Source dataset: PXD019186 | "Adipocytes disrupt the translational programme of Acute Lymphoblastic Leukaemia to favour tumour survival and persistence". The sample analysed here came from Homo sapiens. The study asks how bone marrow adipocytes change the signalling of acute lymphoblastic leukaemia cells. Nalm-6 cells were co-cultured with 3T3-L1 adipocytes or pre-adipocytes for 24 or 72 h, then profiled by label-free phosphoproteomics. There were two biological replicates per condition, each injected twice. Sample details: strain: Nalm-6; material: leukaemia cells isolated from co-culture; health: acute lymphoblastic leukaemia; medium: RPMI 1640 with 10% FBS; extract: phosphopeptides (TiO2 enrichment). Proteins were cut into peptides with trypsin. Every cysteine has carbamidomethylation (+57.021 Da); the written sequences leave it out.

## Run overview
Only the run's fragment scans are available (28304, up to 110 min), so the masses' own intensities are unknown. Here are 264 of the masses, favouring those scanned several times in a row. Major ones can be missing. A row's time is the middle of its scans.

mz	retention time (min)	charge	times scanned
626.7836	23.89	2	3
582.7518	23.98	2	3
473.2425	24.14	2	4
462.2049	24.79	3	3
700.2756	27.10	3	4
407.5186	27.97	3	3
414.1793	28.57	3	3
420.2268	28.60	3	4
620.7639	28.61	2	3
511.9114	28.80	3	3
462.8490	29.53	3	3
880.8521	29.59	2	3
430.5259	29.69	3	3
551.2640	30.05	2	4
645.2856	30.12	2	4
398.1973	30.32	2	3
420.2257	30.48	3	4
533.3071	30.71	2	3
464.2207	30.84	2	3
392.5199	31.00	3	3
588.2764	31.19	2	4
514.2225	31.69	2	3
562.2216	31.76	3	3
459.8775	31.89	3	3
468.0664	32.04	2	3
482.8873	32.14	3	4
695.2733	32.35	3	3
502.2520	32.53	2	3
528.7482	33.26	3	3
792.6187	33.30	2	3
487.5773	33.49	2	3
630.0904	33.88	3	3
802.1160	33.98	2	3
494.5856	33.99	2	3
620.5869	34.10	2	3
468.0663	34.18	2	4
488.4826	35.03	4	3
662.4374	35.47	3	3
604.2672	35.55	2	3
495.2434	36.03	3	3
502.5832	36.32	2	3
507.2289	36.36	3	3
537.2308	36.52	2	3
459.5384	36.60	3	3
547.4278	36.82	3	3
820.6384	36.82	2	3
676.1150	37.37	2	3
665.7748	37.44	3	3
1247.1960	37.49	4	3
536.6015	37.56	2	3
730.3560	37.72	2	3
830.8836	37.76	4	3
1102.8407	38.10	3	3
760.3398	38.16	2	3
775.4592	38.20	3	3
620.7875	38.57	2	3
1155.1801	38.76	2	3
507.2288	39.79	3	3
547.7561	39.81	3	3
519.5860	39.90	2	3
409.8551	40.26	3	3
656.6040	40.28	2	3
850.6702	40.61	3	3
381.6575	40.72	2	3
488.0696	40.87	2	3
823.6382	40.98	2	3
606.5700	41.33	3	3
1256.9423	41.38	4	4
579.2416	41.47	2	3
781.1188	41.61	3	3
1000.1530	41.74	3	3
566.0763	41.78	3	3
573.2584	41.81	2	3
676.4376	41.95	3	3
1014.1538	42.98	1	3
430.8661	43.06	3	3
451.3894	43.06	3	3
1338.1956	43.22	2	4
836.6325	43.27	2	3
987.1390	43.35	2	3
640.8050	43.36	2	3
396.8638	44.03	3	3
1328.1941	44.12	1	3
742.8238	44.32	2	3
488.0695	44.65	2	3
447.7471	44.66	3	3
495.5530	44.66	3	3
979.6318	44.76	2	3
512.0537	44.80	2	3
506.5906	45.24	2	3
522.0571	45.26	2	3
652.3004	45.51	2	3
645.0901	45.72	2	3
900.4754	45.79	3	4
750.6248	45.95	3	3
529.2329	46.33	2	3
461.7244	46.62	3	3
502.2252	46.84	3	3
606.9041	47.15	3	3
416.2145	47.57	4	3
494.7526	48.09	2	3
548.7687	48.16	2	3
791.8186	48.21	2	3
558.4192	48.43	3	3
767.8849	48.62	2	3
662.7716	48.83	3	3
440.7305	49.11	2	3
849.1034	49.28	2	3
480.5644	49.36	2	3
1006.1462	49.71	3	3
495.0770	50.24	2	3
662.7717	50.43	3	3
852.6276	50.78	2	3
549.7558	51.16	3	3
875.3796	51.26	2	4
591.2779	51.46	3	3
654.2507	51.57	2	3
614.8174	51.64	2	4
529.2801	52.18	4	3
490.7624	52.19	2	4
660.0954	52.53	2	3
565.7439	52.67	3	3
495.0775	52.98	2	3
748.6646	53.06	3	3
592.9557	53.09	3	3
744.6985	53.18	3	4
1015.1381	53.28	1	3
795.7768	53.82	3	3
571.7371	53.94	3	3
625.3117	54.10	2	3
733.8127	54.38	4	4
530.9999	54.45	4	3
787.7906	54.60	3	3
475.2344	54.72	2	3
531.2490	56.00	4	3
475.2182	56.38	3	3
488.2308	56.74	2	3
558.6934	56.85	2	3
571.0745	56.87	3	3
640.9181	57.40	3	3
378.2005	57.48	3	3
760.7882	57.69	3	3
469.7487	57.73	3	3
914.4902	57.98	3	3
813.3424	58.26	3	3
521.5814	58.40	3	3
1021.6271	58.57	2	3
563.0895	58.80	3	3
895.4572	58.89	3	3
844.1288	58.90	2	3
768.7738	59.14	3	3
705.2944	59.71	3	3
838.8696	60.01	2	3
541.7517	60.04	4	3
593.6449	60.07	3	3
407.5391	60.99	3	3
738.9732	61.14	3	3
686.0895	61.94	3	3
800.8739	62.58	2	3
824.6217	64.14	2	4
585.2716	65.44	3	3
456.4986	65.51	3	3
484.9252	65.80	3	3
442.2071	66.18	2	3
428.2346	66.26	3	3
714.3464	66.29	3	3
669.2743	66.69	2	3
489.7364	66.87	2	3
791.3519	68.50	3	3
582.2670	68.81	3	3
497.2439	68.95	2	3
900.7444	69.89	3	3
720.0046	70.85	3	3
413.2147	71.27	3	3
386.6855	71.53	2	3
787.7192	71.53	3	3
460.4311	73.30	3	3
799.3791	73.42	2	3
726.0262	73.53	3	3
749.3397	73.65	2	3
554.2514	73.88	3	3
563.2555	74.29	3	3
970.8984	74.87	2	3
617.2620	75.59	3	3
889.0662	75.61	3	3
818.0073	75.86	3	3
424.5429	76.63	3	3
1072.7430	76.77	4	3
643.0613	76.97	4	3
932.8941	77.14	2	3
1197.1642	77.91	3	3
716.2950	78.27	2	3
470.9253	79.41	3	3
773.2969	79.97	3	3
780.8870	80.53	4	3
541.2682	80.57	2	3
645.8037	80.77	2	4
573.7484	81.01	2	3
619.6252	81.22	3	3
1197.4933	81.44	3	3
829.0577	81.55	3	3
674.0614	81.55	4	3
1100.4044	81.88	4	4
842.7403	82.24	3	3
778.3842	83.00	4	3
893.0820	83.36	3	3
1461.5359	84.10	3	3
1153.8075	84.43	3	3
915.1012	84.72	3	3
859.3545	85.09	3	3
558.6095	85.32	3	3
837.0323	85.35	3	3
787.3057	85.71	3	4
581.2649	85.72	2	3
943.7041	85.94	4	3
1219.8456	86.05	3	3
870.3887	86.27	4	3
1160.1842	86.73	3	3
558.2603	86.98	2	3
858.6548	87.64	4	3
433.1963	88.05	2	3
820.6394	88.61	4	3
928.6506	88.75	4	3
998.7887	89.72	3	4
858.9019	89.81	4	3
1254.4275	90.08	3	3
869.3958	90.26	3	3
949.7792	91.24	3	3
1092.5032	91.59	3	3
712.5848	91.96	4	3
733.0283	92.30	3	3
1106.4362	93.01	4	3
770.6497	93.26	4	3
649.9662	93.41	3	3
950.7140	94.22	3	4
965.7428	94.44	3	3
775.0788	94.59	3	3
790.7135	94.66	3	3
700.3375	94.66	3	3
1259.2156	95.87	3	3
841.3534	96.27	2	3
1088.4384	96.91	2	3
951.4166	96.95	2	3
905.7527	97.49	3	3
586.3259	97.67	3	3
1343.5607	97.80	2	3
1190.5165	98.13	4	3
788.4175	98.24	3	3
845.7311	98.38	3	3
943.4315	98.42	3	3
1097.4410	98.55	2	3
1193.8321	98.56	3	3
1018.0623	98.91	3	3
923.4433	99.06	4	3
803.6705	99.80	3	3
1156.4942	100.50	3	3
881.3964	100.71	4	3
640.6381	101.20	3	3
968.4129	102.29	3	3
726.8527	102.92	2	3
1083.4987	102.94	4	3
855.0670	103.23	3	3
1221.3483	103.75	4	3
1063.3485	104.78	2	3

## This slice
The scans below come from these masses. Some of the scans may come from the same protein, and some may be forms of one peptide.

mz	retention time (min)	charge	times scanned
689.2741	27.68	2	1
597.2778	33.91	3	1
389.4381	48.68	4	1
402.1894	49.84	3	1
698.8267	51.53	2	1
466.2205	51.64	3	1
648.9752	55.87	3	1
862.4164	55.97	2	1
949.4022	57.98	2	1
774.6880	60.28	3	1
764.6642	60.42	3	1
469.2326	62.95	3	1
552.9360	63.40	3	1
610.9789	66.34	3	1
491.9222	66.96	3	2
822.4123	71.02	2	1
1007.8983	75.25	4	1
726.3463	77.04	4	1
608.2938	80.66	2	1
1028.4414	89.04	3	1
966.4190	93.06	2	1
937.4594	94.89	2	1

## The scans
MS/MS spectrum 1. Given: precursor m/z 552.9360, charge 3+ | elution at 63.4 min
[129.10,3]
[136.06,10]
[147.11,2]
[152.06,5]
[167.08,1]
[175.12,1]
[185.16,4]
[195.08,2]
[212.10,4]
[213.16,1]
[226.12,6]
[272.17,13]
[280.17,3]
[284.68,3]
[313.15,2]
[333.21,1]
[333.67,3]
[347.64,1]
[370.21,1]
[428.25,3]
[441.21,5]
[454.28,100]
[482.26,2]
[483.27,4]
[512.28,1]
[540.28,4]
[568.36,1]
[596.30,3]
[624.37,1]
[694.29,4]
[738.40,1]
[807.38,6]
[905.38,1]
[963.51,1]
Best candidate: IVPQSQVPNPES(ph)PGK, probability 90%
Peak labels:
[129.10,3] [y1-H2O]
[136.06,10] [?]
[147.11,2] [y1]
[152.06,5] [?]
[167.08,1] [?]
[175.12,1] [?]
[185.16,4] [a2]
[195.08,2] [?]
[212.10,4] [?]
[213.16,1] [b2]
[226.12,6] [?]
[272.17,13] [?]
[280.17,3] [?]
[284.68,3] [?]
[313.15,2] [?]
[333.21,1] [?]
[333.67,3] [?]
[347.64,1] [y6^2+]
[370.21,1] [y4-H3PO4]
[428.25,3] [?]
[441.21,5] [?]
[454.28,100] [?]
[482.26,2] [?]
[483.27,4] [?]
[512.28,1] [?]
[540.28,4] [?]
[568.36,1] [?]
[596.30,3] [y6-H3PO4]
[624.37,1] [?]
[694.29,4] [y6]
[738.40,1] [?]
[807.38,6] [y8-H3PO4]
[905.38,1] [y8]
[963.51,1] [b9]

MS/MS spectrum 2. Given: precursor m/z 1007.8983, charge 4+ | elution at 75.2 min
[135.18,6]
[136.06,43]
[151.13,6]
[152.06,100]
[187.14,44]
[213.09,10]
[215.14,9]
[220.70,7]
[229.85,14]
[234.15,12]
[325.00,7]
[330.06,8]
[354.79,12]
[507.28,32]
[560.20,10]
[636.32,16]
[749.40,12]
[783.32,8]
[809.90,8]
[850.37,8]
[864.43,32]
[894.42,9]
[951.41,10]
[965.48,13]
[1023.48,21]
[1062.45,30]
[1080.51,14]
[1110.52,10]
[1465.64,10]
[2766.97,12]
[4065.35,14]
Best candidate: TINNQHSVESQDNDQPDYDS(ph)VAS(ph)DEDTDLETTASK, probability 35% / TINNQHSVESQDNDQPDY(ph)DS(ph)VASDEDTDLETTASK, probability 20% / TINNQHSVESQDNDQPDY(ph)DSVAS(ph)DEDTDLETTASK, probability 20% / TINNQHSVES(ph)QDNDQPDYDS(ph)VASDEDTDLETTASK, probability 5% / something else, probability 20%
The fragments leave the site open.
Peak labels under the best match:
[135.18,6] [?]
[136.06,43] [?]
[151.13,6] [?]
[152.06,100] [?]
[187.14,44] [a2]
[213.09,10] [PD internal]
[215.14,9] [b2]
[220.70,7] [?]
[229.85,14] [?]
[234.15,12] [y2]
[325.00,7] [?]
[330.06,8] [?]
[354.79,12] [?]
[507.28,32] [y5]
[560.20,10] [?]
[636.32,16] [y6]
[749.40,12] [y7]
[783.32,8] [b14-NH3^2+]
[809.90,8] [?]
[850.37,8] [?]
[864.43,32] [y8]
[894.42,9] [?]
[951.41,10] [?]
[965.48,13] [y9]
[1023.48,21] [b9]
[1062.45,30] [?]
[1080.51,14] [y10]
[1110.52,10] [b10]
[1465.64,10] [?]
[2766.97,12] [?]
[4065.35,14] [?]

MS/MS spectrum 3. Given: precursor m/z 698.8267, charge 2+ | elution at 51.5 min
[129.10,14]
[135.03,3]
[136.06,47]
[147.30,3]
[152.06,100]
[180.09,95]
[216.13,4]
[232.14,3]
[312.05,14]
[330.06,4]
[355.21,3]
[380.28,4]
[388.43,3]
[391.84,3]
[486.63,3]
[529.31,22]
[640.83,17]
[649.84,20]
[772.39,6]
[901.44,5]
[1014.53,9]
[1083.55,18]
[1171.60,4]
Best candidate: KSS(ph)LENEPSLGR, probability 98%
Peak labels:
[129.10,14] [?]
[135.03,3] [?]
[136.06,47] [?]
[147.30,3] [?]
[152.06,100] [?]
[180.09,95] [?]
[216.13,4] [b2]
[232.14,3] [y2]
[312.05,14] [?]
[330.06,4] [?]
[355.21,3] [?]
[380.28,4] [?]
[388.43,3] [?]
[391.84,3] [?]
[486.63,3] [?]
[529.31,22] [y5]
[640.83,17] [?]
[649.84,20] [p-H3PO4^2+]
[772.39,6] [y7]
[901.44,5] [y8]
[1014.53,9] [y9]
[1083.55,18] [y10-H3PO4]
[1171.60,4] [?]

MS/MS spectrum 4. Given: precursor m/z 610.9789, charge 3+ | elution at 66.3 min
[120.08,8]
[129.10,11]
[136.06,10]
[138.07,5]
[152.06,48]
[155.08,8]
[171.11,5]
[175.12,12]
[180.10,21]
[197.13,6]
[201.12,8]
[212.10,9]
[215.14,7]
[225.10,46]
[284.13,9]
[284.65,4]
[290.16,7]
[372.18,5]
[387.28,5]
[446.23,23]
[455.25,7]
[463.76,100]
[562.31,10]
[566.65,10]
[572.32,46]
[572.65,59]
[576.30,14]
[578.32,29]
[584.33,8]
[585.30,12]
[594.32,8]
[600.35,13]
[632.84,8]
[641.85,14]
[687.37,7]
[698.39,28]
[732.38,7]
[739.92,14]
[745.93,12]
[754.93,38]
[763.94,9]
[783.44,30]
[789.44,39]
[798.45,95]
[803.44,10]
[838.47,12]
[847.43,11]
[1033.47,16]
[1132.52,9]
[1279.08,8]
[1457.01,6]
Best candidate: HSLLLSSS(ph)PNRIPSSR, probability 55% / HSLLLS(ph)SSPNRIPSSR, probability 20% / HSLLLSS(ph)SPNRIPSSR, probability 15%
The fragments leave the site open.
Peak labels under the best match:
[120.08,8] [?]
[129.10,11] [?]
[136.06,10] [?]
[138.07,5] [?]
[152.06,48] [?]
[155.08,8] [?]
[171.11,5] [?]
[175.12,12] [y1]
[180.10,21] [?]
[197.13,6] [?]
[201.12,8] [SL internal]
[212.10,9] [PN internal]
[215.14,7] [?]
[225.10,46] [b2]
[284.13,9] [?]
[284.65,4] [?]
[290.16,7] [?]
[372.18,5] [?]
[387.28,5] [?]
[446.23,23] [y4]
[455.25,7] [y8-NH3^2+]
[463.76,100] [y8^2+]
[562.31,10] [?]
[566.65,10] [?]
[572.32,46] [?]
[572.65,59] [?]
[576.30,14] [?]
[578.32,29] [p-H3PO4^3+]
[584.33,8] [?]
[585.30,12] [y11-H3PO4^2+]
[594.32,8] [?]
[600.35,13] [?]
[632.84,8] [?]
[641.85,14] [y12-H3PO4^2+]
[687.37,7] [?]
[698.39,28] [?]
[732.38,7] [?]
[739.92,14] [?]
[745.93,12] [?]
[754.93,38] [y14-H3PO4^2+]
[763.94,9] [?]
[783.44,30] [?]
[789.44,39] [?]
[798.45,95] [y15-H3PO4^2+]
[803.44,10] [?]
[838.47,12] [?]
[847.43,11] [y15^2+]
[1033.47,16] [?]
[1132.52,9] [?]
[1279.08,8] [?]
[1457.01,6] [?]

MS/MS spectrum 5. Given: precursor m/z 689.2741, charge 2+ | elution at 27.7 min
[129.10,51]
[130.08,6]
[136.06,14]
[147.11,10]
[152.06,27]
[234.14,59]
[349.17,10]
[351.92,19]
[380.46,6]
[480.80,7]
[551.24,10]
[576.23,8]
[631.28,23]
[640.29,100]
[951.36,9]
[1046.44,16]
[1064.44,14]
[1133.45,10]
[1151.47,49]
Best candidate: KSLS(ph)DSESDDSK, probability 45% / KSLSDS(ph)ESDDSK, probability 40% / KSLSDSES(ph)DDSK, probability 10%
The fragments leave the site open.
Peak labels under the best match:
[129.10,51] [y1-H2O]
[130.08,6] [y1-NH3]
[136.06,14] [?]
[147.11,10] [y1]
[152.06,27] [?]
[234.14,59] [y2]
[349.17,10] [y3]
[351.92,19] [?]
[380.46,6] [?]
[480.80,7] [?]
[551.24,10] [y5]
[576.23,8] [y11-H3PO4^2+]
[631.28,23] [?]
[640.29,100] [p-H3PO4^2+]
[951.36,9] [y9-H3PO4]
[1046.44,16] [b10-H3PO4]
[1064.44,14] [y10-H3PO4]
[1133.45,10] [b11-H3PO4]
[1151.47,49] [y11-H3PO4]

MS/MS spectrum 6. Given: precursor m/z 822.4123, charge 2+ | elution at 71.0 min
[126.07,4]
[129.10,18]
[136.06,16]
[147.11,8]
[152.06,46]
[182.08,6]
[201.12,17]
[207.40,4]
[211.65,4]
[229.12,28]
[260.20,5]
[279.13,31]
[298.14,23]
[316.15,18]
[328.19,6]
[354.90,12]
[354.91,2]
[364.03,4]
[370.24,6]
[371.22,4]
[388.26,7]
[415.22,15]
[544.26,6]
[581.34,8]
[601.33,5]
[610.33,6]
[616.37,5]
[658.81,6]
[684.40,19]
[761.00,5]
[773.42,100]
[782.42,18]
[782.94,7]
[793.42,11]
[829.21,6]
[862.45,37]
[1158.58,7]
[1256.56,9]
Best candidate: DLVPRPDS(ph)PAQQLK, probability 99%
Peak labels:
[126.07,4] [?]
[129.10,18] [y1-H2O]
[136.06,16] [?]
[147.11,8] [y1]
[152.06,46] [?]
[182.08,6] [?]
[201.12,17] [a2]
[207.40,4] [?]
[211.65,4] [?]
[229.12,28] [b2]
[260.20,5] [y2]
[279.13,31] [?]
[298.14,23] [?]
[316.15,18] [?]
[328.19,6] [b3]
[354.90,12] [?]
[354.91,2] [?]
[364.03,4] [?]
[370.24,6] [y3-H2O]
[371.22,4] [?]
[388.26,7] [y3]
[415.22,15] [?]
[544.26,6] [?]
[581.34,8] [b5]
[601.33,5] [?]
[610.33,6] [?]
[616.37,5] [?]
[658.81,6] [y11^2+]
[684.40,19] [y6]
[761.00,5] [?]
[773.42,100] [p-H3PO4^2+]
[782.42,18] [?]
[782.94,7] [?]
[793.42,11] [b7]
[829.21,6] [?]
[862.45,37] [?]
[1158.58,7] [b11-H3PO4]
[1256.56,9] [b11]

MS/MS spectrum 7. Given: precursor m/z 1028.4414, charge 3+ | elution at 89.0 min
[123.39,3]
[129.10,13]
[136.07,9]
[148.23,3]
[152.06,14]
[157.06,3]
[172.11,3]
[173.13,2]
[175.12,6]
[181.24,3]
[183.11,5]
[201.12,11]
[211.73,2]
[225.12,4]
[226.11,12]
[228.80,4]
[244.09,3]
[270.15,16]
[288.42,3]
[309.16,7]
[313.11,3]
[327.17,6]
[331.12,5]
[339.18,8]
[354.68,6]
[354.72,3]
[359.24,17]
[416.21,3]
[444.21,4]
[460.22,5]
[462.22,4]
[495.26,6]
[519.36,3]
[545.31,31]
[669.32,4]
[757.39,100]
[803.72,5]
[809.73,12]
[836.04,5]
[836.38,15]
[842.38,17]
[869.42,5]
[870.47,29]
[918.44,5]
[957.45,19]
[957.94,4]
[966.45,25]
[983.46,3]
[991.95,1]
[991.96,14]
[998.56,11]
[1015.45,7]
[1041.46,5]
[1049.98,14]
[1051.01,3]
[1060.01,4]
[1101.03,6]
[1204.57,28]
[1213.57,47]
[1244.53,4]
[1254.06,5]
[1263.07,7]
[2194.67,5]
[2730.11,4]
Best candidate: LSSSSPGATVS(ph)PSSS(ph)DAEYDKLPDADLAR, probability 20% / LSSSSPGATVS(ph)PS(ph)SSDAEYDKLPDADLAR, probability 15% / LSSSSPGATVS(ph)PSS(ph)SDAEYDKLPDADLAR, probability 15% / LSSSSPGAT(ph)VSPSSS(ph)DAEYDKLPDADLAR, probability 5% / something else, probability 45%
The fragments leave the site open.
Peak labels under the best match:
[123.39,3] [?]
[129.10,13] [?]
[136.07,9] [?]
[148.23,3] [?]
[152.06,14] [?]
[157.06,3] [?]
[172.11,3] [?]
[173.13,2] [a2]
[175.12,6] [y1]
[181.24,3] [?]
[183.11,5] [b2-H2O]
[201.12,11] [b2]
[211.73,2] [?]
[225.12,4] [?]
[226.11,12] [?]
[228.80,4] [?]
[244.09,3] [?]
[270.15,16] [b3-H2O]
[288.42,3] [?]
[309.16,7] [?]
[313.11,3] [?]
[327.17,6] [PGAT internal]
[331.12,5] [?]
[339.18,8] [?]
[354.68,6] [?]
[354.72,3] [?]
[359.24,17] [y3]
[416.21,3] [?]
[444.21,4] [b5-H2O]
[460.22,5] [?]
[462.22,4] [b5]
[495.26,6] [?]
[519.36,3] [?]
[545.31,31] [y5]
[669.32,4] [b8-H2O]
[757.39,100] [y7]
[803.72,5] [?]
[809.73,12] [?]
[836.04,5] [?]
[836.38,15] [?]
[842.38,17] [?]
[869.42,5] [?]
[870.47,29] [y8]
[918.44,5] [?]
[957.45,19] [?]
[957.94,4] [?]
[966.45,25] [y18-H3PO4^2+]
[983.46,3] [?]
[991.95,1] [?]
[991.96,14] [?]
[998.56,11] [y9]
[1015.45,7] [y18^2+]
[1041.46,5] [?]
[1049.98,14] [?]
[1051.01,3] [?]
[1060.01,4] [?]
[1101.03,6] [?]
[1204.57,28] [?]
[1213.57,47] [?]
[1244.53,4] [?]
[1254.06,5] [?]
[1263.07,7] [?]
[2194.67,5] [?]
[2730.11,4] [?]

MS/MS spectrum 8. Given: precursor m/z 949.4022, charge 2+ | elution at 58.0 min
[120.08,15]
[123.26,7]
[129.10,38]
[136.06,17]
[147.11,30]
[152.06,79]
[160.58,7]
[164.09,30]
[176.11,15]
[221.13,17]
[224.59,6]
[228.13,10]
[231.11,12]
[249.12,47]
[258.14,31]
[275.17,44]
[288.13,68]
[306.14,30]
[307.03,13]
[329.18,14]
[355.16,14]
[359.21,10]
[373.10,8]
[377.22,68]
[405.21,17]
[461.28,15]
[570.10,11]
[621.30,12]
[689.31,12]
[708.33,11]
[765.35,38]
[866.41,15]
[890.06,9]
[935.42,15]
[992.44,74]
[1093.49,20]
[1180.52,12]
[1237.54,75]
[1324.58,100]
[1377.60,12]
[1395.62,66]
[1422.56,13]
Best candidate: FTGVASGSTGS(ph)TGSCSVGAK, probability 95%
Peak labels:
[120.08,15] [Imm-F]
[123.26,7] [?]
[129.10,38] [y1-H2O]
[136.06,17] [?]
[147.11,30] [y1]
[152.06,79] [?]
[160.58,7] [?]
[164.09,30] [?]
[176.11,15] [?]
[221.13,17] [a2]
[224.59,6] [?]
[228.13,10] [GVA internal]
[231.11,12] [b2-H2O]
[249.12,47] [b2]
[258.14,31] [y3-NH3]
[275.17,44] [y3]
[288.13,68] [b3-H2O]
[306.14,30] [b3]
[307.03,13] [?]
[329.18,14] [TGVA internal]
[355.16,14] [?]
[359.21,10] [?]
[373.10,8] [?]
[377.22,68] [a4]
[405.21,17] [b4]
[461.28,15] [y5]
[570.10,11] [?]
[621.30,12] [y6]
[689.31,12] [?]
[708.33,11] [y7]
[765.35,38] [y8]
[866.41,15] [y9]
[890.06,9] [?]
[935.42,15] [y10-H3PO4]
[992.44,74] [y11-H3PO4]
[1093.49,20] [y12-H3PO4]
[1180.52,12] [y13-H3PO4]
[1237.54,75] [y14-H3PO4]
[1324.58,100] [y15-H3PO4]
[1377.60,12] [?]
[1395.62,66] [y16-H3PO4]
[1422.56,13] [y15]

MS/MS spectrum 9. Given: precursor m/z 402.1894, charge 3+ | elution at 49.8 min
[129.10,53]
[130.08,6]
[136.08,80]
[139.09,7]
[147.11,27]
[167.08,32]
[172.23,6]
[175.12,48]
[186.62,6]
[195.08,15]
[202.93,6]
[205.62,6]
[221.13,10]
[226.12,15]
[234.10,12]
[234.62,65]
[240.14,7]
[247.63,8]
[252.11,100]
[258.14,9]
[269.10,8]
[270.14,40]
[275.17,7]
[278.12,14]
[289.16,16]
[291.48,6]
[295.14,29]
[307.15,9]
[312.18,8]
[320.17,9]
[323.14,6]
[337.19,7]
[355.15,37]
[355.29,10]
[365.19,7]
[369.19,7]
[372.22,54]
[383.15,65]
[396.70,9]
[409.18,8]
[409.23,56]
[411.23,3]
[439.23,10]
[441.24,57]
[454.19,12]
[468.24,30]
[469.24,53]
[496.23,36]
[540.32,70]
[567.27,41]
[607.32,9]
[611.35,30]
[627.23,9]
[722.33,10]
Best candidate: GGHMIAVS(ph)PQK, probability 99%
Peak labels:
[129.10,53] [y1-H2O]
[130.08,6] [?]
[136.08,80] [?]
[139.09,7] [?]
[147.11,27] [y1]
[167.08,32] [?]
[172.23,6] [?]
[175.12,48] [?]
[186.62,6] [y3^2+]
[195.08,15] [?]
[202.93,6] [?]
[205.62,6] [?]
[221.13,10] [y4-H3PO4^2+]
[226.12,15] [PQ internal]
[234.10,12] [b3-H2O]
[234.62,65] [?]
[240.14,7] [?]
[247.63,8] [?]
[252.11,100] [b3]
[258.14,9] [y2-NH3]
[269.10,8] [HM internal]
[270.14,40] [?]
[275.17,7] [y2]
[278.12,14] [?]
[289.16,16] [?]
[291.48,6] [?]
[295.14,29] [?]
[307.15,9] [?]
[312.18,8] [?]
[320.17,9] [?]
[323.14,6] [?]
[337.19,7] [?]
[355.15,37] [a4]
[355.29,10] [?]
[365.19,7] [?]
[369.19,7] [?]
[372.22,54] [y3]
[383.15,65] [b4]
[396.70,9] [?]
[409.18,8] [?]
[409.23,56] [?]
[411.23,3] [?]
[439.23,10] [?]
[441.24,57] [y4-H3PO4]
[454.19,12] [?]
[468.24,30] [a5]
[469.24,53] [?]
[496.23,36] [b5]
[540.32,70] [y5-H3PO4]
[567.27,41] [b6]
[607.32,9] [?]
[611.35,30] [y6-H3PO4]
[627.23,9] [?]
[722.33,10] [?]

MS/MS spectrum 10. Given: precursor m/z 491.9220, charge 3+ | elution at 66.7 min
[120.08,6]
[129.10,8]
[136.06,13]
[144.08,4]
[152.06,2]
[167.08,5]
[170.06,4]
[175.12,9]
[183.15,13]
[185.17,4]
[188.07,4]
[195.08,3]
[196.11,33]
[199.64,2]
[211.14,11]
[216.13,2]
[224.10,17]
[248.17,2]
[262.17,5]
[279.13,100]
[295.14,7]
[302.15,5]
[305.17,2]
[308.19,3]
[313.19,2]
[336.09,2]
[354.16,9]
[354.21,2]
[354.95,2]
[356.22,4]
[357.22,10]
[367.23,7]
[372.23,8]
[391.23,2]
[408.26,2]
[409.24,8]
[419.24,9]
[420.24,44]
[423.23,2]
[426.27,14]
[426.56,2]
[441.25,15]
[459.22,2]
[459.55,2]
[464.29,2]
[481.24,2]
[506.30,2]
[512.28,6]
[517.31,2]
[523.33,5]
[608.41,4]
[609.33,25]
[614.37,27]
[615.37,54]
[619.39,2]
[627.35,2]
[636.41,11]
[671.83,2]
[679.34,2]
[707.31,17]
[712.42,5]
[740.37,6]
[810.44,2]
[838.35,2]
Best candidate: SKPIPIMPAS(ph)PQK, probability 99%
Peak labels:
[120.08,6] [?]
[129.10,8] [y1-H2O]
[136.06,13] [?]
[144.08,4] [?]
[152.06,2] [?]
[167.08,5] [?]
[170.06,4] [?]
[175.12,9] [?]
[183.15,13] [?]
[185.17,4] [?]
[188.07,4] [?]
[195.08,3] [?]
[196.11,33] [?]
[199.64,2] [?]
[211.14,11] [?]
[216.13,2] [b2]
[224.10,17] [?]
[248.17,2] [?]
[262.17,5] [b5^2+]
[279.13,100] [?]
[295.14,7] [?]
[302.15,5] [?]
[305.17,2] [y6-H3PO4^2+]
[308.19,3] [?]
[313.19,2] [b3]
[336.09,2] [PAS(ph) internal]
[354.16,9] [y6^2+]
[354.21,2] [y3-H2O]
[354.95,2] [?]
[356.22,4] [?]
[357.22,10] [?]
[367.23,7] [?]
[372.23,8] [y3]
[391.23,2] [?]
[408.26,2] [b4-H2O]
[409.24,8] [b4-NH3]
[419.24,9] [?]
[420.24,44] [?]
[423.23,2] [?]
[426.27,14] [b4]
[426.56,2] [?]
[441.25,15] [y4-H3PO4]
[459.22,2] [?]
[459.55,2] [?]
[464.29,2] [?]
[481.24,2] [?]
[506.30,2] [b5-NH3]
[512.28,6] [y5-H3PO4]
[517.31,2] [?]
[523.33,5] [b5]
[608.41,4] [a6]
[609.33,25] [y6-H3PO4]
[614.37,27] [?]
[615.37,54] [?]
[619.39,2] [b6-NH3]
[627.35,2] [?]
[636.41,11] [b6]
[671.83,2] [?]
[679.34,2] [?]
[707.31,17] [y6]
[712.42,5] [?]
[740.37,6] [y7-H3PO4]
[810.44,2] [?]
[838.35,2] [y7]

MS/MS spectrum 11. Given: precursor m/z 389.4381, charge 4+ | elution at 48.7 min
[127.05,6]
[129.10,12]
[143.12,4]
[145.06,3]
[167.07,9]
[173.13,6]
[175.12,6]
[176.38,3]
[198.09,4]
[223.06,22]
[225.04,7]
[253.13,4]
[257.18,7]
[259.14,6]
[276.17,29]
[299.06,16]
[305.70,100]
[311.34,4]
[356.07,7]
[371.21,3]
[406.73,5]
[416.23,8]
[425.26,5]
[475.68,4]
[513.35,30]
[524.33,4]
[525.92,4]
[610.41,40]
Best candidate: KFS(ph)AGGDSDPPLKR, probability 85% / something else, probability 15%
Peak labels:
[127.05,6] [?]
[129.10,12] [?]
[143.12,4] [?]
[145.06,3] [?]
[167.07,9] [?]
[173.13,6] [?]
[175.12,6] [y1]
[176.38,3] [?]
[198.09,4] [?]
[223.06,22] [?]
[225.04,7] [?]
[253.13,4] [?]
[257.18,7] [y4^2+]
[259.14,6] [b2-NH3]
[276.17,29] [b2]
[299.06,16] [?]
[305.70,100] [y5^2+]
[311.34,4] [?]
[356.07,7] [?]
[371.21,3] [?]
[406.73,5] [y7^2+]
[416.23,8] [b4-H3PO4]
[425.26,5] [?]
[475.68,4] [?]
[513.35,30] [y4]
[524.33,4] [?]
[525.92,4] [?]
[610.41,40] [y5]

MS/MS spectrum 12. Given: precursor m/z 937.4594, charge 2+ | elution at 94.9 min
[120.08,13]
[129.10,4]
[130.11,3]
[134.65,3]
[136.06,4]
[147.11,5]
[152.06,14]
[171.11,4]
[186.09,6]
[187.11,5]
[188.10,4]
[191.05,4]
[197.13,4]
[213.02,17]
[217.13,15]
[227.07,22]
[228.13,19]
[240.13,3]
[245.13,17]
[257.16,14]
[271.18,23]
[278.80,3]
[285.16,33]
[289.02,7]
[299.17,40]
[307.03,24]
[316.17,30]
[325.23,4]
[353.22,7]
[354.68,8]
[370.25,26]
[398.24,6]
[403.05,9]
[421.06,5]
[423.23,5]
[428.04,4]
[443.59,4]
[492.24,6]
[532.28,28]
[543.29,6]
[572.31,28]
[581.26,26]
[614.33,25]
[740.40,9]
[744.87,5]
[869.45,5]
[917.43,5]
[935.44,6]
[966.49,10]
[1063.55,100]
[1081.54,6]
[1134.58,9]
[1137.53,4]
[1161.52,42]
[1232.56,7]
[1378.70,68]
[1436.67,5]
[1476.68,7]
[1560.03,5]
Best candidate: LGGAVPFAPPEVS(ph)PEQAK, probability 99%
Peak labels:
[120.08,13] [Imm-F]
[129.10,4] [y1-H2O]
[130.11,3] [?]
[134.65,3] [?]
[136.06,4] [?]
[147.11,5] [y1]
[152.06,14] [?]
[171.11,4] [b2]
[186.09,6] [GGA internal]
[187.11,5] [?]
[188.10,4] [?]
[191.05,4] [?]
[197.13,4] [VP internal]
[213.02,17] [?]
[217.13,15] [PF-CO internal]
[227.07,22] [?]
[228.13,19] [b3]
[240.13,3] [?]
[245.13,17] [PF internal]
[257.16,14] [?]
[271.18,23] [a4]
[278.80,3] [?]
[285.16,33] [GGAV internal]
[289.02,7] [?]
[299.17,40] [b4]
[307.03,24] [?]
[316.17,30] [PFA internal]
[325.23,4] [?]
[353.22,7] [?]
[354.68,8] [?]
[370.25,26] [a5]
[398.24,6] [b5]
[403.05,9] [?]
[421.06,5] [?]
[423.23,5] [PPEV internal]
[428.04,4] [?]
[443.59,4] [?]
[492.24,6] [?]
[532.28,28] [y10-H3PO4^2+]
[543.29,6] [?]
[572.31,28] [y5]
[581.26,26] [y10^2+]
[614.33,25] [?]
[740.40,9] [y7-H3PO4]
[744.87,5] [?]
[869.45,5] [?]
[917.43,5] [?]
[935.44,6] [?]
[966.49,10] [y9-H3PO4]
[1063.55,100] [y10-H3PO4]
[1081.54,6] [?]
[1134.58,9] [y11-H3PO4]
[1137.53,4] [?]
[1161.52,42] [y10]
[1232.56,7] [y11]
[1378.70,68] [y13-H3PO4]
[1436.67,5] [?]
[1476.68,7] [y13]
[1560.03,5] [?]

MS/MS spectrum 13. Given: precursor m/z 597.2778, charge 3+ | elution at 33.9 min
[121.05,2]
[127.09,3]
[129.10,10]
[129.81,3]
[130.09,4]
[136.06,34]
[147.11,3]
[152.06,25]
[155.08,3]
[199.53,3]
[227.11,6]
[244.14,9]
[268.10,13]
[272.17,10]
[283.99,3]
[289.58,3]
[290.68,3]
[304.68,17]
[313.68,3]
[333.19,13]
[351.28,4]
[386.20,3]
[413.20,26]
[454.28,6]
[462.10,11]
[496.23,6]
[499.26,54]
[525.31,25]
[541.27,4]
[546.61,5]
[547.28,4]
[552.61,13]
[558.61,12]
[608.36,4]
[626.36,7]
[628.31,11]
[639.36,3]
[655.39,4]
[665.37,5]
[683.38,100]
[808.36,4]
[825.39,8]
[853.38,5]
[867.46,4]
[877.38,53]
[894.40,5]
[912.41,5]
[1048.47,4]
Best candidate: SRPLATGPSS(ph)QSHQEK, probability 90%
Peak labels:
[121.05,2] [?]
[127.09,3] [GP-CO internal]
[129.10,10] [y1-H2O]
[129.81,3] [?]
[130.09,4] [y1-NH3]
[136.06,34] [?]
[147.11,3] [y1]
[152.06,25] [?]
[155.08,3] [GP internal]
[199.53,3] [?]
[227.11,6] [b2-NH3]
[244.14,9] [b2]
[268.10,13] [?]
[272.17,10] [?]
[283.99,3] [?]
[289.58,3] [?]
[290.68,3] [?]
[304.68,17] [b6-H2O^2+]
[313.68,3] [b6^2+]
[333.19,13] [b7-H2O^2+]
[351.28,4] [?]
[386.20,3] [y3-H2O]
[413.20,26] [y7-H3PO4^2+]
[454.28,6] [b4]
[462.10,11] [?]
[496.23,6] [?]
[499.26,54] [?]
[525.31,25] [b5]
[541.27,4] [y4]
[546.61,5] [?]
[547.28,4] [?]
[552.61,13] [?]
[558.61,12] [?]
[608.36,4] [b6-H2O]
[626.36,7] [b6]
[628.31,11] [y5]
[639.36,3] [?]
[655.39,4] [a7]
[665.37,5] [b7-H2O]
[683.38,100] [b7]
[808.36,4] [?]
[825.39,8] [y7-H3PO4]
[853.38,5] [?]
[867.46,4] [b9]
[877.38,53] [?]
[894.40,5] [?]
[912.41,5] [y8-H3PO4]
[1048.47,4] [?]

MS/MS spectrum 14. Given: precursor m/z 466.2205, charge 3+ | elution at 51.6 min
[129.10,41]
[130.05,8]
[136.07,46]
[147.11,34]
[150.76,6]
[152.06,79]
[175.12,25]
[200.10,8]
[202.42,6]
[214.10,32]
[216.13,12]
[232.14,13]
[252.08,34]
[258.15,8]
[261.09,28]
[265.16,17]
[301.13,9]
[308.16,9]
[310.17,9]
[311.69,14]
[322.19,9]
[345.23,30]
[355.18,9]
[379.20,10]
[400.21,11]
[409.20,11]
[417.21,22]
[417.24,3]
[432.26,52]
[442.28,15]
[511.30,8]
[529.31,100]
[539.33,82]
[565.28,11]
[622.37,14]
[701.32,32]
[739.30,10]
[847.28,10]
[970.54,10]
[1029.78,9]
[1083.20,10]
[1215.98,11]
The same neutral mass as scan 3, at another charge and at about the same time. Shared peaks include scan 3's b2, y2 and y5.
Best candidate: KSS(ph)LENEPSLGR, probability 95%
Peak labels:
[129.10,41] [?]
[130.05,8] [?]
[136.07,46] [?]
[147.11,34] [?]
[150.76,6] [?]
[152.06,79] [?]
[175.12,25] [y1]
[200.10,8] [?]
[202.42,6] [?]
[214.10,32] [?]
[216.13,12] [b2]
[232.14,13] [y2]
[252.08,34] [?]
[258.15,8] [SLG internal]
[261.09,28] [?]
[265.16,17] [y5^2+]
[301.13,9] [?]
[308.16,9] [?]
[310.17,9] [?]
[311.69,14] [?]
[322.19,9] [?]
[345.23,30] [y3]
[355.18,9] [?]
[379.20,10] [?]
[400.21,11] [?]
[409.20,11] [?]
[417.21,22] [?]
[417.24,3] [?]
[432.26,52] [y4]
[442.28,15] [?]
[511.30,8] [y5-H2O]
[529.31,100] [y5]
[539.33,82] [?]
[565.28,11] [?]
[622.37,14] [?]
[701.32,32] [?]
[739.30,10] [b6]
[847.28,10] [?]
[970.54,10] [?]
[1029.78,9] [?]
[1083.20,10] [?]
[1215.98,11] [?]

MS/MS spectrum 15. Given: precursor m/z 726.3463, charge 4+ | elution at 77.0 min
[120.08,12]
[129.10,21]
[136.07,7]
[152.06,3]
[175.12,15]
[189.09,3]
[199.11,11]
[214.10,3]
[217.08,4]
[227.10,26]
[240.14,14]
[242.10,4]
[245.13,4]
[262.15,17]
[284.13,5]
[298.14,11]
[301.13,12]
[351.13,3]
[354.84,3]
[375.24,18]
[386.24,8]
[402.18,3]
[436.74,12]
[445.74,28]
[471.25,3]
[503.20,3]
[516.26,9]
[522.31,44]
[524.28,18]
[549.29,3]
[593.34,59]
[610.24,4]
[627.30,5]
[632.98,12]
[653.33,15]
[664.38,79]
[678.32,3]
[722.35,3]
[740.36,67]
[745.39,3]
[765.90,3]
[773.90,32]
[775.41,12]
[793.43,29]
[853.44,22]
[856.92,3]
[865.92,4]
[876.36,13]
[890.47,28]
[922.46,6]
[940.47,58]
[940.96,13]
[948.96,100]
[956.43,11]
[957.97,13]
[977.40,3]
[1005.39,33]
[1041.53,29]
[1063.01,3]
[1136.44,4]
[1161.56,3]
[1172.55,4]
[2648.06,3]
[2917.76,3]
Best candidate: KEKPELSEPSHLNGPS(ph)SDPEAAFLSR, probability 60% / KEKPELSEPSHLNGPSS(ph)DPEAAFLSR, probability 40%
The fragments leave the site open.
Peak labels under the best match:
[120.08,12] [Imm-F]
[129.10,21] [?]
[136.07,7] [?]
[152.06,3] [?]
[175.12,15] [y1]
[189.09,3] [SE-CO internal]
[199.11,11] [PE-CO internal]
[214.10,3] [?]
[217.08,4] [SE internal]
[227.10,26] [PE internal]
[240.14,14] [b2-H2O]
[242.10,4] [?]
[245.13,4] [y2-NH3]
[262.15,17] [y2]
[284.13,5] [?]
[298.14,11] [PEA internal]
[301.13,12] [?]
[351.13,3] [?]
[354.84,3] [?]
[375.24,18] [y3]
[386.24,8] [b3]
[402.18,3] [?]
[436.74,12] [y8-H2O^2+]
[445.74,28] [y8^2+]
[471.25,3] [b8^2+]
[503.20,3] [?]
[516.26,9] [b14^3+]
[522.31,44] [y4]
[524.28,18] [?]
[549.29,3] [?]
[593.34,59] [y5]
[610.24,4] [?]
[627.30,5] [?]
[632.98,12] [?]
[653.33,15] [?]
[664.38,79] [y6]
[678.32,3] [?]
[722.35,3] [?]
[740.36,67] [?]
[745.39,3] [b13^2+]
[765.90,3] [?]
[773.90,32] [b14^2+]
[775.41,12] [y7-H2O]
[793.43,29] [y7]
[853.44,22] [?]
[856.92,3] [?]
[865.92,4] [?]
[876.36,13] [?]
[890.47,28] [y8]
[922.46,6] [?]
[940.47,58] [?]
[940.96,13] [?]
[948.96,100] [?]
[956.43,11] [?]
[957.97,13] [b18-H3PO4^2+]
[977.40,3] [?]
[1005.39,33] [?]
[1041.53,29] [?]
[1063.01,3] [?]
[1136.44,4] [?]
[1161.56,3] [y11-H3PO4]
[1172.55,4] [?]
[2648.06,3] [?]
[2917.76,3] [?]

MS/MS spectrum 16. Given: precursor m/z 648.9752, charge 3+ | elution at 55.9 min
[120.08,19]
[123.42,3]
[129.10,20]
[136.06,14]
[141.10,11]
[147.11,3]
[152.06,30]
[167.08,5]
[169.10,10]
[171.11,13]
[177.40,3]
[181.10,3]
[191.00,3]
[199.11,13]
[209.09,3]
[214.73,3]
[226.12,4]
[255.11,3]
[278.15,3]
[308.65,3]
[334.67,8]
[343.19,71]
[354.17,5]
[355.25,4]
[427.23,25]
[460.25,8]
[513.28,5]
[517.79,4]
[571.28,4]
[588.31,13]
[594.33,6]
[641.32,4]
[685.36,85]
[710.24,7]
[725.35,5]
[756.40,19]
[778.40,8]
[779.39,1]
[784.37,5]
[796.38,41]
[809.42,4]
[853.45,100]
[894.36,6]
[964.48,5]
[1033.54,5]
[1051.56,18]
Best candidate: SDKS(ph)PDLAPTPAPQSTPR, probability 70% / S(ph)DKSPDLAPTPAPQSTPR, probability 20%
The fragments leave the site open.
Peak labels under the best match:
[120.08,19] [?]
[123.42,3] [?]
[129.10,20] [?]
[136.06,14] [?]
[141.10,11] [AP-CO internal]
[147.11,3] [?]
[152.06,30] [?]
[167.08,5] [?]
[169.10,10] [AP internal]
[171.11,13] [PT-CO internal]
[177.40,3] [?]
[181.10,3] [PT-H2O internal]
[191.00,3] [?]
[199.11,13] [PT internal]
[209.09,3] [?]
[214.73,3] [?]
[226.12,4] [PQ internal]
[255.11,3] [?]
[278.15,3] [?]
[308.65,3] [?]
[334.67,8] [y6-NH3^2+]
[343.19,71] [y6^2+]
[354.17,5] [?]
[355.25,4] [?]
[427.23,25] [y8^2+]
[460.25,8] [y4]
[513.28,5] [?]
[517.79,4] [?]
[571.28,4] [y5-NH3]
[588.31,13] [y5]
[594.33,6] [?]
[641.32,4] [?]
[685.36,85] [y6]
[710.24,7] [b6]
[725.35,5] [b7-H3PO4]
[756.40,19] [y7]
[778.40,8] [?]
[779.39,1] [?]
[784.37,5] [?]
[796.38,41] [b8-H3PO4]
[809.42,4] [?]
[853.45,100] [y8]
[894.36,6] [b8]
[964.48,5] [?]
[1033.54,5] [y10-H2O]
[1051.56,18] [y10]

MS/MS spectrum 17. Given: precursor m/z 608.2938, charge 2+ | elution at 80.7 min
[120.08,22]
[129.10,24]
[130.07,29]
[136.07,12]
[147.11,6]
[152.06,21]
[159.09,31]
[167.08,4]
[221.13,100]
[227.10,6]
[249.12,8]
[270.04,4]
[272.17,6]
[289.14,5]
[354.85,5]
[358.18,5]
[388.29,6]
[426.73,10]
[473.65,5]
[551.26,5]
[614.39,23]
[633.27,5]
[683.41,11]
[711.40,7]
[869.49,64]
Best candidate: TFWS(ph)PELKK, probability 90%
Peak labels:
[120.08,22] [Imm-F]
[129.10,24] [y1-H2O]
[130.07,29] [?]
[136.07,12] [?]
[147.11,6] [y1]
[152.06,21] [?]
[159.09,31] [Imm-W]
[167.08,4] [?]
[221.13,100] [a2]
[227.10,6] [PE internal]
[249.12,8] [b2]
[270.04,4] [?]
[272.17,6] [?]
[289.14,5] [?]
[354.85,5] [?]
[358.18,5] [?]
[388.29,6] [y3]
[426.73,10] [?]
[473.65,5] [?]
[551.26,5] [?]
[614.39,23] [y5]
[633.27,5] [?]
[683.41,11] [y6-H3PO4]
[711.40,7] [?]
[869.49,64] [y7-H3PO4]

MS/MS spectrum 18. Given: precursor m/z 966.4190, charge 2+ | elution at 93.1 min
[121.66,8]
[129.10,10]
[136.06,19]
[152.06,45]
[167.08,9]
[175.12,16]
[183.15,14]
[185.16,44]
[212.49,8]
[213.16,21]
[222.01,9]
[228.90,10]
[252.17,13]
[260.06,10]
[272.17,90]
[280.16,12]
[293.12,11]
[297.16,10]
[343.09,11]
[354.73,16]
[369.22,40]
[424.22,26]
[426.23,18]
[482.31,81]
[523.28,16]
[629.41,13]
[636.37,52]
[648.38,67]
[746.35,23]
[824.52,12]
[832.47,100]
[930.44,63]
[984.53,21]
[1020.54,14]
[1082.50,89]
Best candidate: IVSGS(ph)PIST(ph)PSPS(ph)PLPR, probability 45% / IVSGS(ph)PIS(ph)TPSPS(ph)PLPR, probability 25% / IVS(ph)GSPIST(ph)PSPS(ph)PLPR, probability 5% / something else, probability 25%
The fragments leave the site open.
Peak labels under the best match:
[121.66,8] [?]
[129.10,10] [?]
[136.06,19] [?]
[152.06,45] [?]
[167.08,9] [?]
[175.12,16] [y1]
[183.15,14] [?]
[185.16,44] [a2]
[212.49,8] [?]
[213.16,21] [b2]
[222.01,9] [?]
[228.90,10] [?]
[252.17,13] [?]
[260.06,10] [?]
[272.17,90] [y2]
[280.16,12] [?]
[293.12,11] [?]
[297.16,10] [?]
[343.09,11] [?]
[354.73,16] [?]
[369.22,40] [?]
[424.22,26] [?]
[426.23,18] [b5-H3PO4]
[482.31,81] [y4]
[523.28,16] [b6-H3PO4]
[629.41,13] [?]
[636.37,52] [b7-H3PO4]
[648.38,67] [y6-H3PO4]
[746.35,23] [?]
[824.52,12] [?]
[832.47,100] [y8-H3PO4]
[930.44,63] [y8]
[984.53,21] [?]
[1020.54,14] [?]
[1082.50,89] [?]

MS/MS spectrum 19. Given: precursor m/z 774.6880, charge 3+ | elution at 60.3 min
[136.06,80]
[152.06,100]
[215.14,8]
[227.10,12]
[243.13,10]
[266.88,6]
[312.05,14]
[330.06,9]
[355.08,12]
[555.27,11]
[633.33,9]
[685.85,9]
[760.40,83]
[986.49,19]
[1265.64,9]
Best candidate: LEPSTSTDQPVT(ph)PEPTSQATR, probability 55% / something else, probability 45%
Peak labels:
[136.06,80] [?]
[152.06,100] [?]
[215.14,8] [a2]
[227.10,12] [?]
[243.13,10] [b2]
[266.88,6] [?]
[312.05,14] [?]
[330.06,9] [?]
[355.08,12] [?]
[555.27,11] [?]
[633.33,9] [y12-H3PO4^2+]
[685.85,9] [?]
[760.40,83] [y7]
[986.49,19] [y9]
[1265.64,9] [y12-H3PO4]

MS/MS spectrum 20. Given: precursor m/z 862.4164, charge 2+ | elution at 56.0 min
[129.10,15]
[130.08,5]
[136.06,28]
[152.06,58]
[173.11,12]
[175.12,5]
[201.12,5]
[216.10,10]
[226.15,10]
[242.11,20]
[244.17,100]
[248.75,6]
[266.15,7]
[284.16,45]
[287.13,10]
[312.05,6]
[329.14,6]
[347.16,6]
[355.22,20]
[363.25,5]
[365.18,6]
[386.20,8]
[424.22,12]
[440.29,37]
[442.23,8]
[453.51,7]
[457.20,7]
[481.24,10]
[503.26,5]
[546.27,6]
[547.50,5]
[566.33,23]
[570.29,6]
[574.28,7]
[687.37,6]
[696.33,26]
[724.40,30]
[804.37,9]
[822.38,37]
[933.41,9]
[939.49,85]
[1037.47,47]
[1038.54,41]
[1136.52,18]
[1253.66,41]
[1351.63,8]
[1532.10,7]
Best candidate: ISTASQVSQGTGS(ph)PVPK, probability 98%
Peak labels:
[129.10,15] [y1-H2O]
[130.08,5] [y1-NH3]
[136.06,28] [?]
[152.06,58] [?]
[173.11,12] [?]
[175.12,5] [?]
[201.12,5] [b2]
[216.10,10] [SQ internal]
[226.15,10] [y2-H2O]
[242.11,20] [?]
[244.17,100] [y2]
[248.75,6] [?]
[266.15,7] [?]
[284.16,45] [b3-H2O]
[287.13,10] [ASQ internal]
[312.05,6] [?]
[329.14,6] [?]
[347.16,6] [STAS internal]
[355.22,20] [?]
[363.25,5] [?]
[365.18,6] [?]
[386.20,8] [ASQV internal]
[424.22,12] [?]
[440.29,37] [y4]
[442.23,8] [b5-H2O]
[453.51,7] [?]
[457.20,7] [?]
[481.24,10] [?]
[503.26,5] [?]
[546.27,6] [?]
[547.50,5] [?]
[566.33,23] [y6-H3PO4]
[570.29,6] [b6-H2O]
[574.28,7] [?]
[687.37,6] [b7]
[696.33,26] [?]
[724.40,30] [y8-H3PO4]
[804.37,9] [y8-H2O]
[822.38,37] [y8]
[933.41,9] [y9-NH3]
[939.49,85] [y10-H3PO4]
[1037.47,47] [y10]
[1038.54,41] [?]
[1136.52,18] [?]
[1253.66,41] [y13-H3PO4]
[1351.63,8] [y13]
[1532.10,7] [?]

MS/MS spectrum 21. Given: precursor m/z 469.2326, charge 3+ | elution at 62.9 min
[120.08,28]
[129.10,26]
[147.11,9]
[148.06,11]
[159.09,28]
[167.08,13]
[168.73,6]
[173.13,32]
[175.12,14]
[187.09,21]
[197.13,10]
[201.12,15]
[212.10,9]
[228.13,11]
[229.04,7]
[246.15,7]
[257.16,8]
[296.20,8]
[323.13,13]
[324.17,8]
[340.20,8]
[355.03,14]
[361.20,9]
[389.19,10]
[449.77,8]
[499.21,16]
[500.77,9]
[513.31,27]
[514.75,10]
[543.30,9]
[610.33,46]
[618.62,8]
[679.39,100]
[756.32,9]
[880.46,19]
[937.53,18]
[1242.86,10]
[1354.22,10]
Best candidate: LSVQSNPS(ph)PQLR, probability 90%
Peak labels:
[120.08,28] [?]
[129.10,26] [?]
[147.11,9] [?]
[148.06,11] [?]
[159.09,28] [?]
[167.08,13] [?]
[168.73,6] [?]
[173.13,32] [a2]
[175.12,14] [y1]
[187.09,21] [?]
[197.13,10] [?]
[201.12,15] [b2]
[212.10,9] [?]
[228.13,11] [?]
[229.04,7] [?]
[246.15,7] [?]
[257.16,8] [y4^2+]
[296.20,8] [?]
[323.13,13] [?]
[324.17,8] [?]
[340.20,8] [y6-H3PO4^2+]
[355.03,14] [?]
[361.20,9] [?]
[389.19,10] [y6^2+]
[449.77,8] [?]
[499.21,16] [?]
[500.77,9] [?]
[513.31,27] [y4]
[514.75,10] [?]
[543.30,9] [?]
[610.33,46] [?]
[618.62,8] [?]
[679.39,100] [y6-H3PO4]
[756.32,9] [?]
[880.46,19] [y8-H3PO4]
[937.53,18] [?]
[1242.86,10] [?]
[1354.22,10] [?]

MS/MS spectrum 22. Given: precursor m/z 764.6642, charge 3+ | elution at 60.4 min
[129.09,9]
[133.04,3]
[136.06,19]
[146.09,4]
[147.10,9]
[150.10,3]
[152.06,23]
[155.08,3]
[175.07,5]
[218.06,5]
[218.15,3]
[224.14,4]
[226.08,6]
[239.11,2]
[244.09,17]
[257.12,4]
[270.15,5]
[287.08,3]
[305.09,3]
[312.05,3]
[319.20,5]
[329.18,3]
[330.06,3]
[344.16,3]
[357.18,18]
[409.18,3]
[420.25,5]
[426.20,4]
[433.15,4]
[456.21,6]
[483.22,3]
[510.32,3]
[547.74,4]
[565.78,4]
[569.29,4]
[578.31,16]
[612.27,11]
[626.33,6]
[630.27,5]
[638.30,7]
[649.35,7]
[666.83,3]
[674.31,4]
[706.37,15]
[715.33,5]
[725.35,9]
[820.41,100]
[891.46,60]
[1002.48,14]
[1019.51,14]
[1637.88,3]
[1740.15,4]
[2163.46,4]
Best candidate: SSS(ph)ISGEICGSQQAGGGAGTTTAK, probability 65% / SSSIS(ph)GEICGSQQAGGGAGTTTAK, probability 20% / SSSISGEICGS(ph)QQAGGGAGTTTAK, probability 5%
The fragments leave the site open.
Peak labels under the best match:
[129.09,9] [?]
[133.04,3] [Imm-C(cam)]
[136.06,19] [?]
[146.09,4] [?]
[147.10,9] [?]
[150.10,3] [?]
[152.06,23] [?]
[155.08,3] [?]
[175.07,5] [b2]
[218.06,5] [CG internal]
[218.15,3] [y2]
[224.14,4] [?]
[226.08,6] [?]
[239.11,2] [?]
[244.09,17] [b3-H3PO4]
[257.12,4] [QQ internal]
[270.15,5] [?]
[287.08,3] [CGS-H2O internal]
[305.09,3] [CGS internal]
[312.05,3] [?]
[319.20,5] [y3]
[329.18,3] [?]
[330.06,3] [?]
[344.16,3] [SQQ internal]
[357.18,18] [b4-H3PO4]
[409.18,3] [?]
[420.25,5] [y4]
[426.20,4] [?]
[433.15,4] [CGSQ internal]
[456.21,6] [?]
[483.22,3] [?]
[510.32,3] [?]
[547.74,4] [?]
[565.78,4] [y13-NH3^2+]
[569.29,4] [?]
[578.31,16] [y6]
[612.27,11] [?]
[626.33,6] [?]
[630.27,5] [b7-H3PO4]
[638.30,7] [?]
[649.35,7] [y7]
[666.83,3] [?]
[674.31,4] [?]
[706.37,15] [y8]
[715.33,5] [?]
[725.35,9] [?]
[820.41,100] [y10]
[891.46,60] [y11]
[1002.48,14] [y12-NH3]
[1019.51,14] [y12]
[1637.88,3] [?]
[1740.15,4] [?]
[2163.46,4] [?]

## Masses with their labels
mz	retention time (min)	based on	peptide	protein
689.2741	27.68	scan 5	KSLS(ph)DSESDDSK (site uncertain)	CBX3
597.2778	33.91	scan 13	SRPLATGPSS(ph)QSHQEK	UIMC1
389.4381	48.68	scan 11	KFS(ph)AGGDSDPPLKR	ZC3H11A
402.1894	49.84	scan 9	GGHMIAVS(ph)PQK	YEATS2
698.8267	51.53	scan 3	KSS(ph)LENEPSLGR	ESCO2
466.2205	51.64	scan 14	KSS(ph)LENEPSLGR	ESCO2
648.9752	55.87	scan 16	SDKS(ph)PDLAPTPAPQSTPR (site uncertain)	EIF2A
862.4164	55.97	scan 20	ISTASQVSQGTGS(ph)PVPK	YEATS2
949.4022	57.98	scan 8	FTGVASGSTGS(ph)TGSCSVGAK	TLK1
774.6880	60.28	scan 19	LEPSTSTDQPVT(ph)PEPTSQATR (uncertain)	MDC1, if the peptide is right
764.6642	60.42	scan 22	SSS(ph)ISGEICGSQQAGGGAGTTTAK (site uncertain)	RIMS3
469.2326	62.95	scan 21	LSVQSNPS(ph)PQLR	ZC3H11A (or a close relative)
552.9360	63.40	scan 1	IVPQSQVPNPES(ph)PGK	YEATS2
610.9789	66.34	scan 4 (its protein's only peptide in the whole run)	HSLLLSSS(ph)PNRIPSSR (site uncertain)	PABIR2 (or a close relative) (rests on one peptide)
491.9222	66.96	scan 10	SKPIPIMPAS(ph)PQK	DNM1L
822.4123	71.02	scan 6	DLVPRPDS(ph)PAQQLK	IRX1
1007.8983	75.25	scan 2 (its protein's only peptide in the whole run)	TINNQHSVESQDNDQPDYDS(ph)VAS(ph)DEDTDLETTASK (only a guess)	GIT2, if the peptide is right (rests on one peptide)
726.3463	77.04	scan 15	KEKPELSEPSHLNGPS(ph)SDPEAAFLSR (site uncertain)	WNK1
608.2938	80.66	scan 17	TFWS(ph)PELKK	ERC1 (or a close relative)
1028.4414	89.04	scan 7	LSSSSPGATVS(ph)PSSS(ph)DAEYDKLPDADLAR (only a guess)	NCOA7, if the peptide is right
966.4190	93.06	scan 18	IVSGS(ph)PIST(ph)PSPS(ph)PLPR (only a guess)	YEATS2, if the peptide is right
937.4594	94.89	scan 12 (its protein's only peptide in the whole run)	LGGAVPFAPPEVS(ph)PEQAK	Uncharacterized protein FLJ45252 (Q6ZSR9) (rests on one peptide)

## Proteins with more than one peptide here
- Scans 1, 9 and 20: 3 peptides of YEATS domain-containing protein 2 (YEATS2, Q9ULM3). These scans cover residues 436-450, 524-540 and 620-630 of its 1422 residues. Scan 18 may belong here too.
- Scans 11 and 21: 2 peptides of Zinc finger CCCH domain-containing protein 11A (ZC3H11A, O75152). These scans cover residues 125-136 and 288-301 of its 810 residues. 1 of the peptides could also come from a close relative.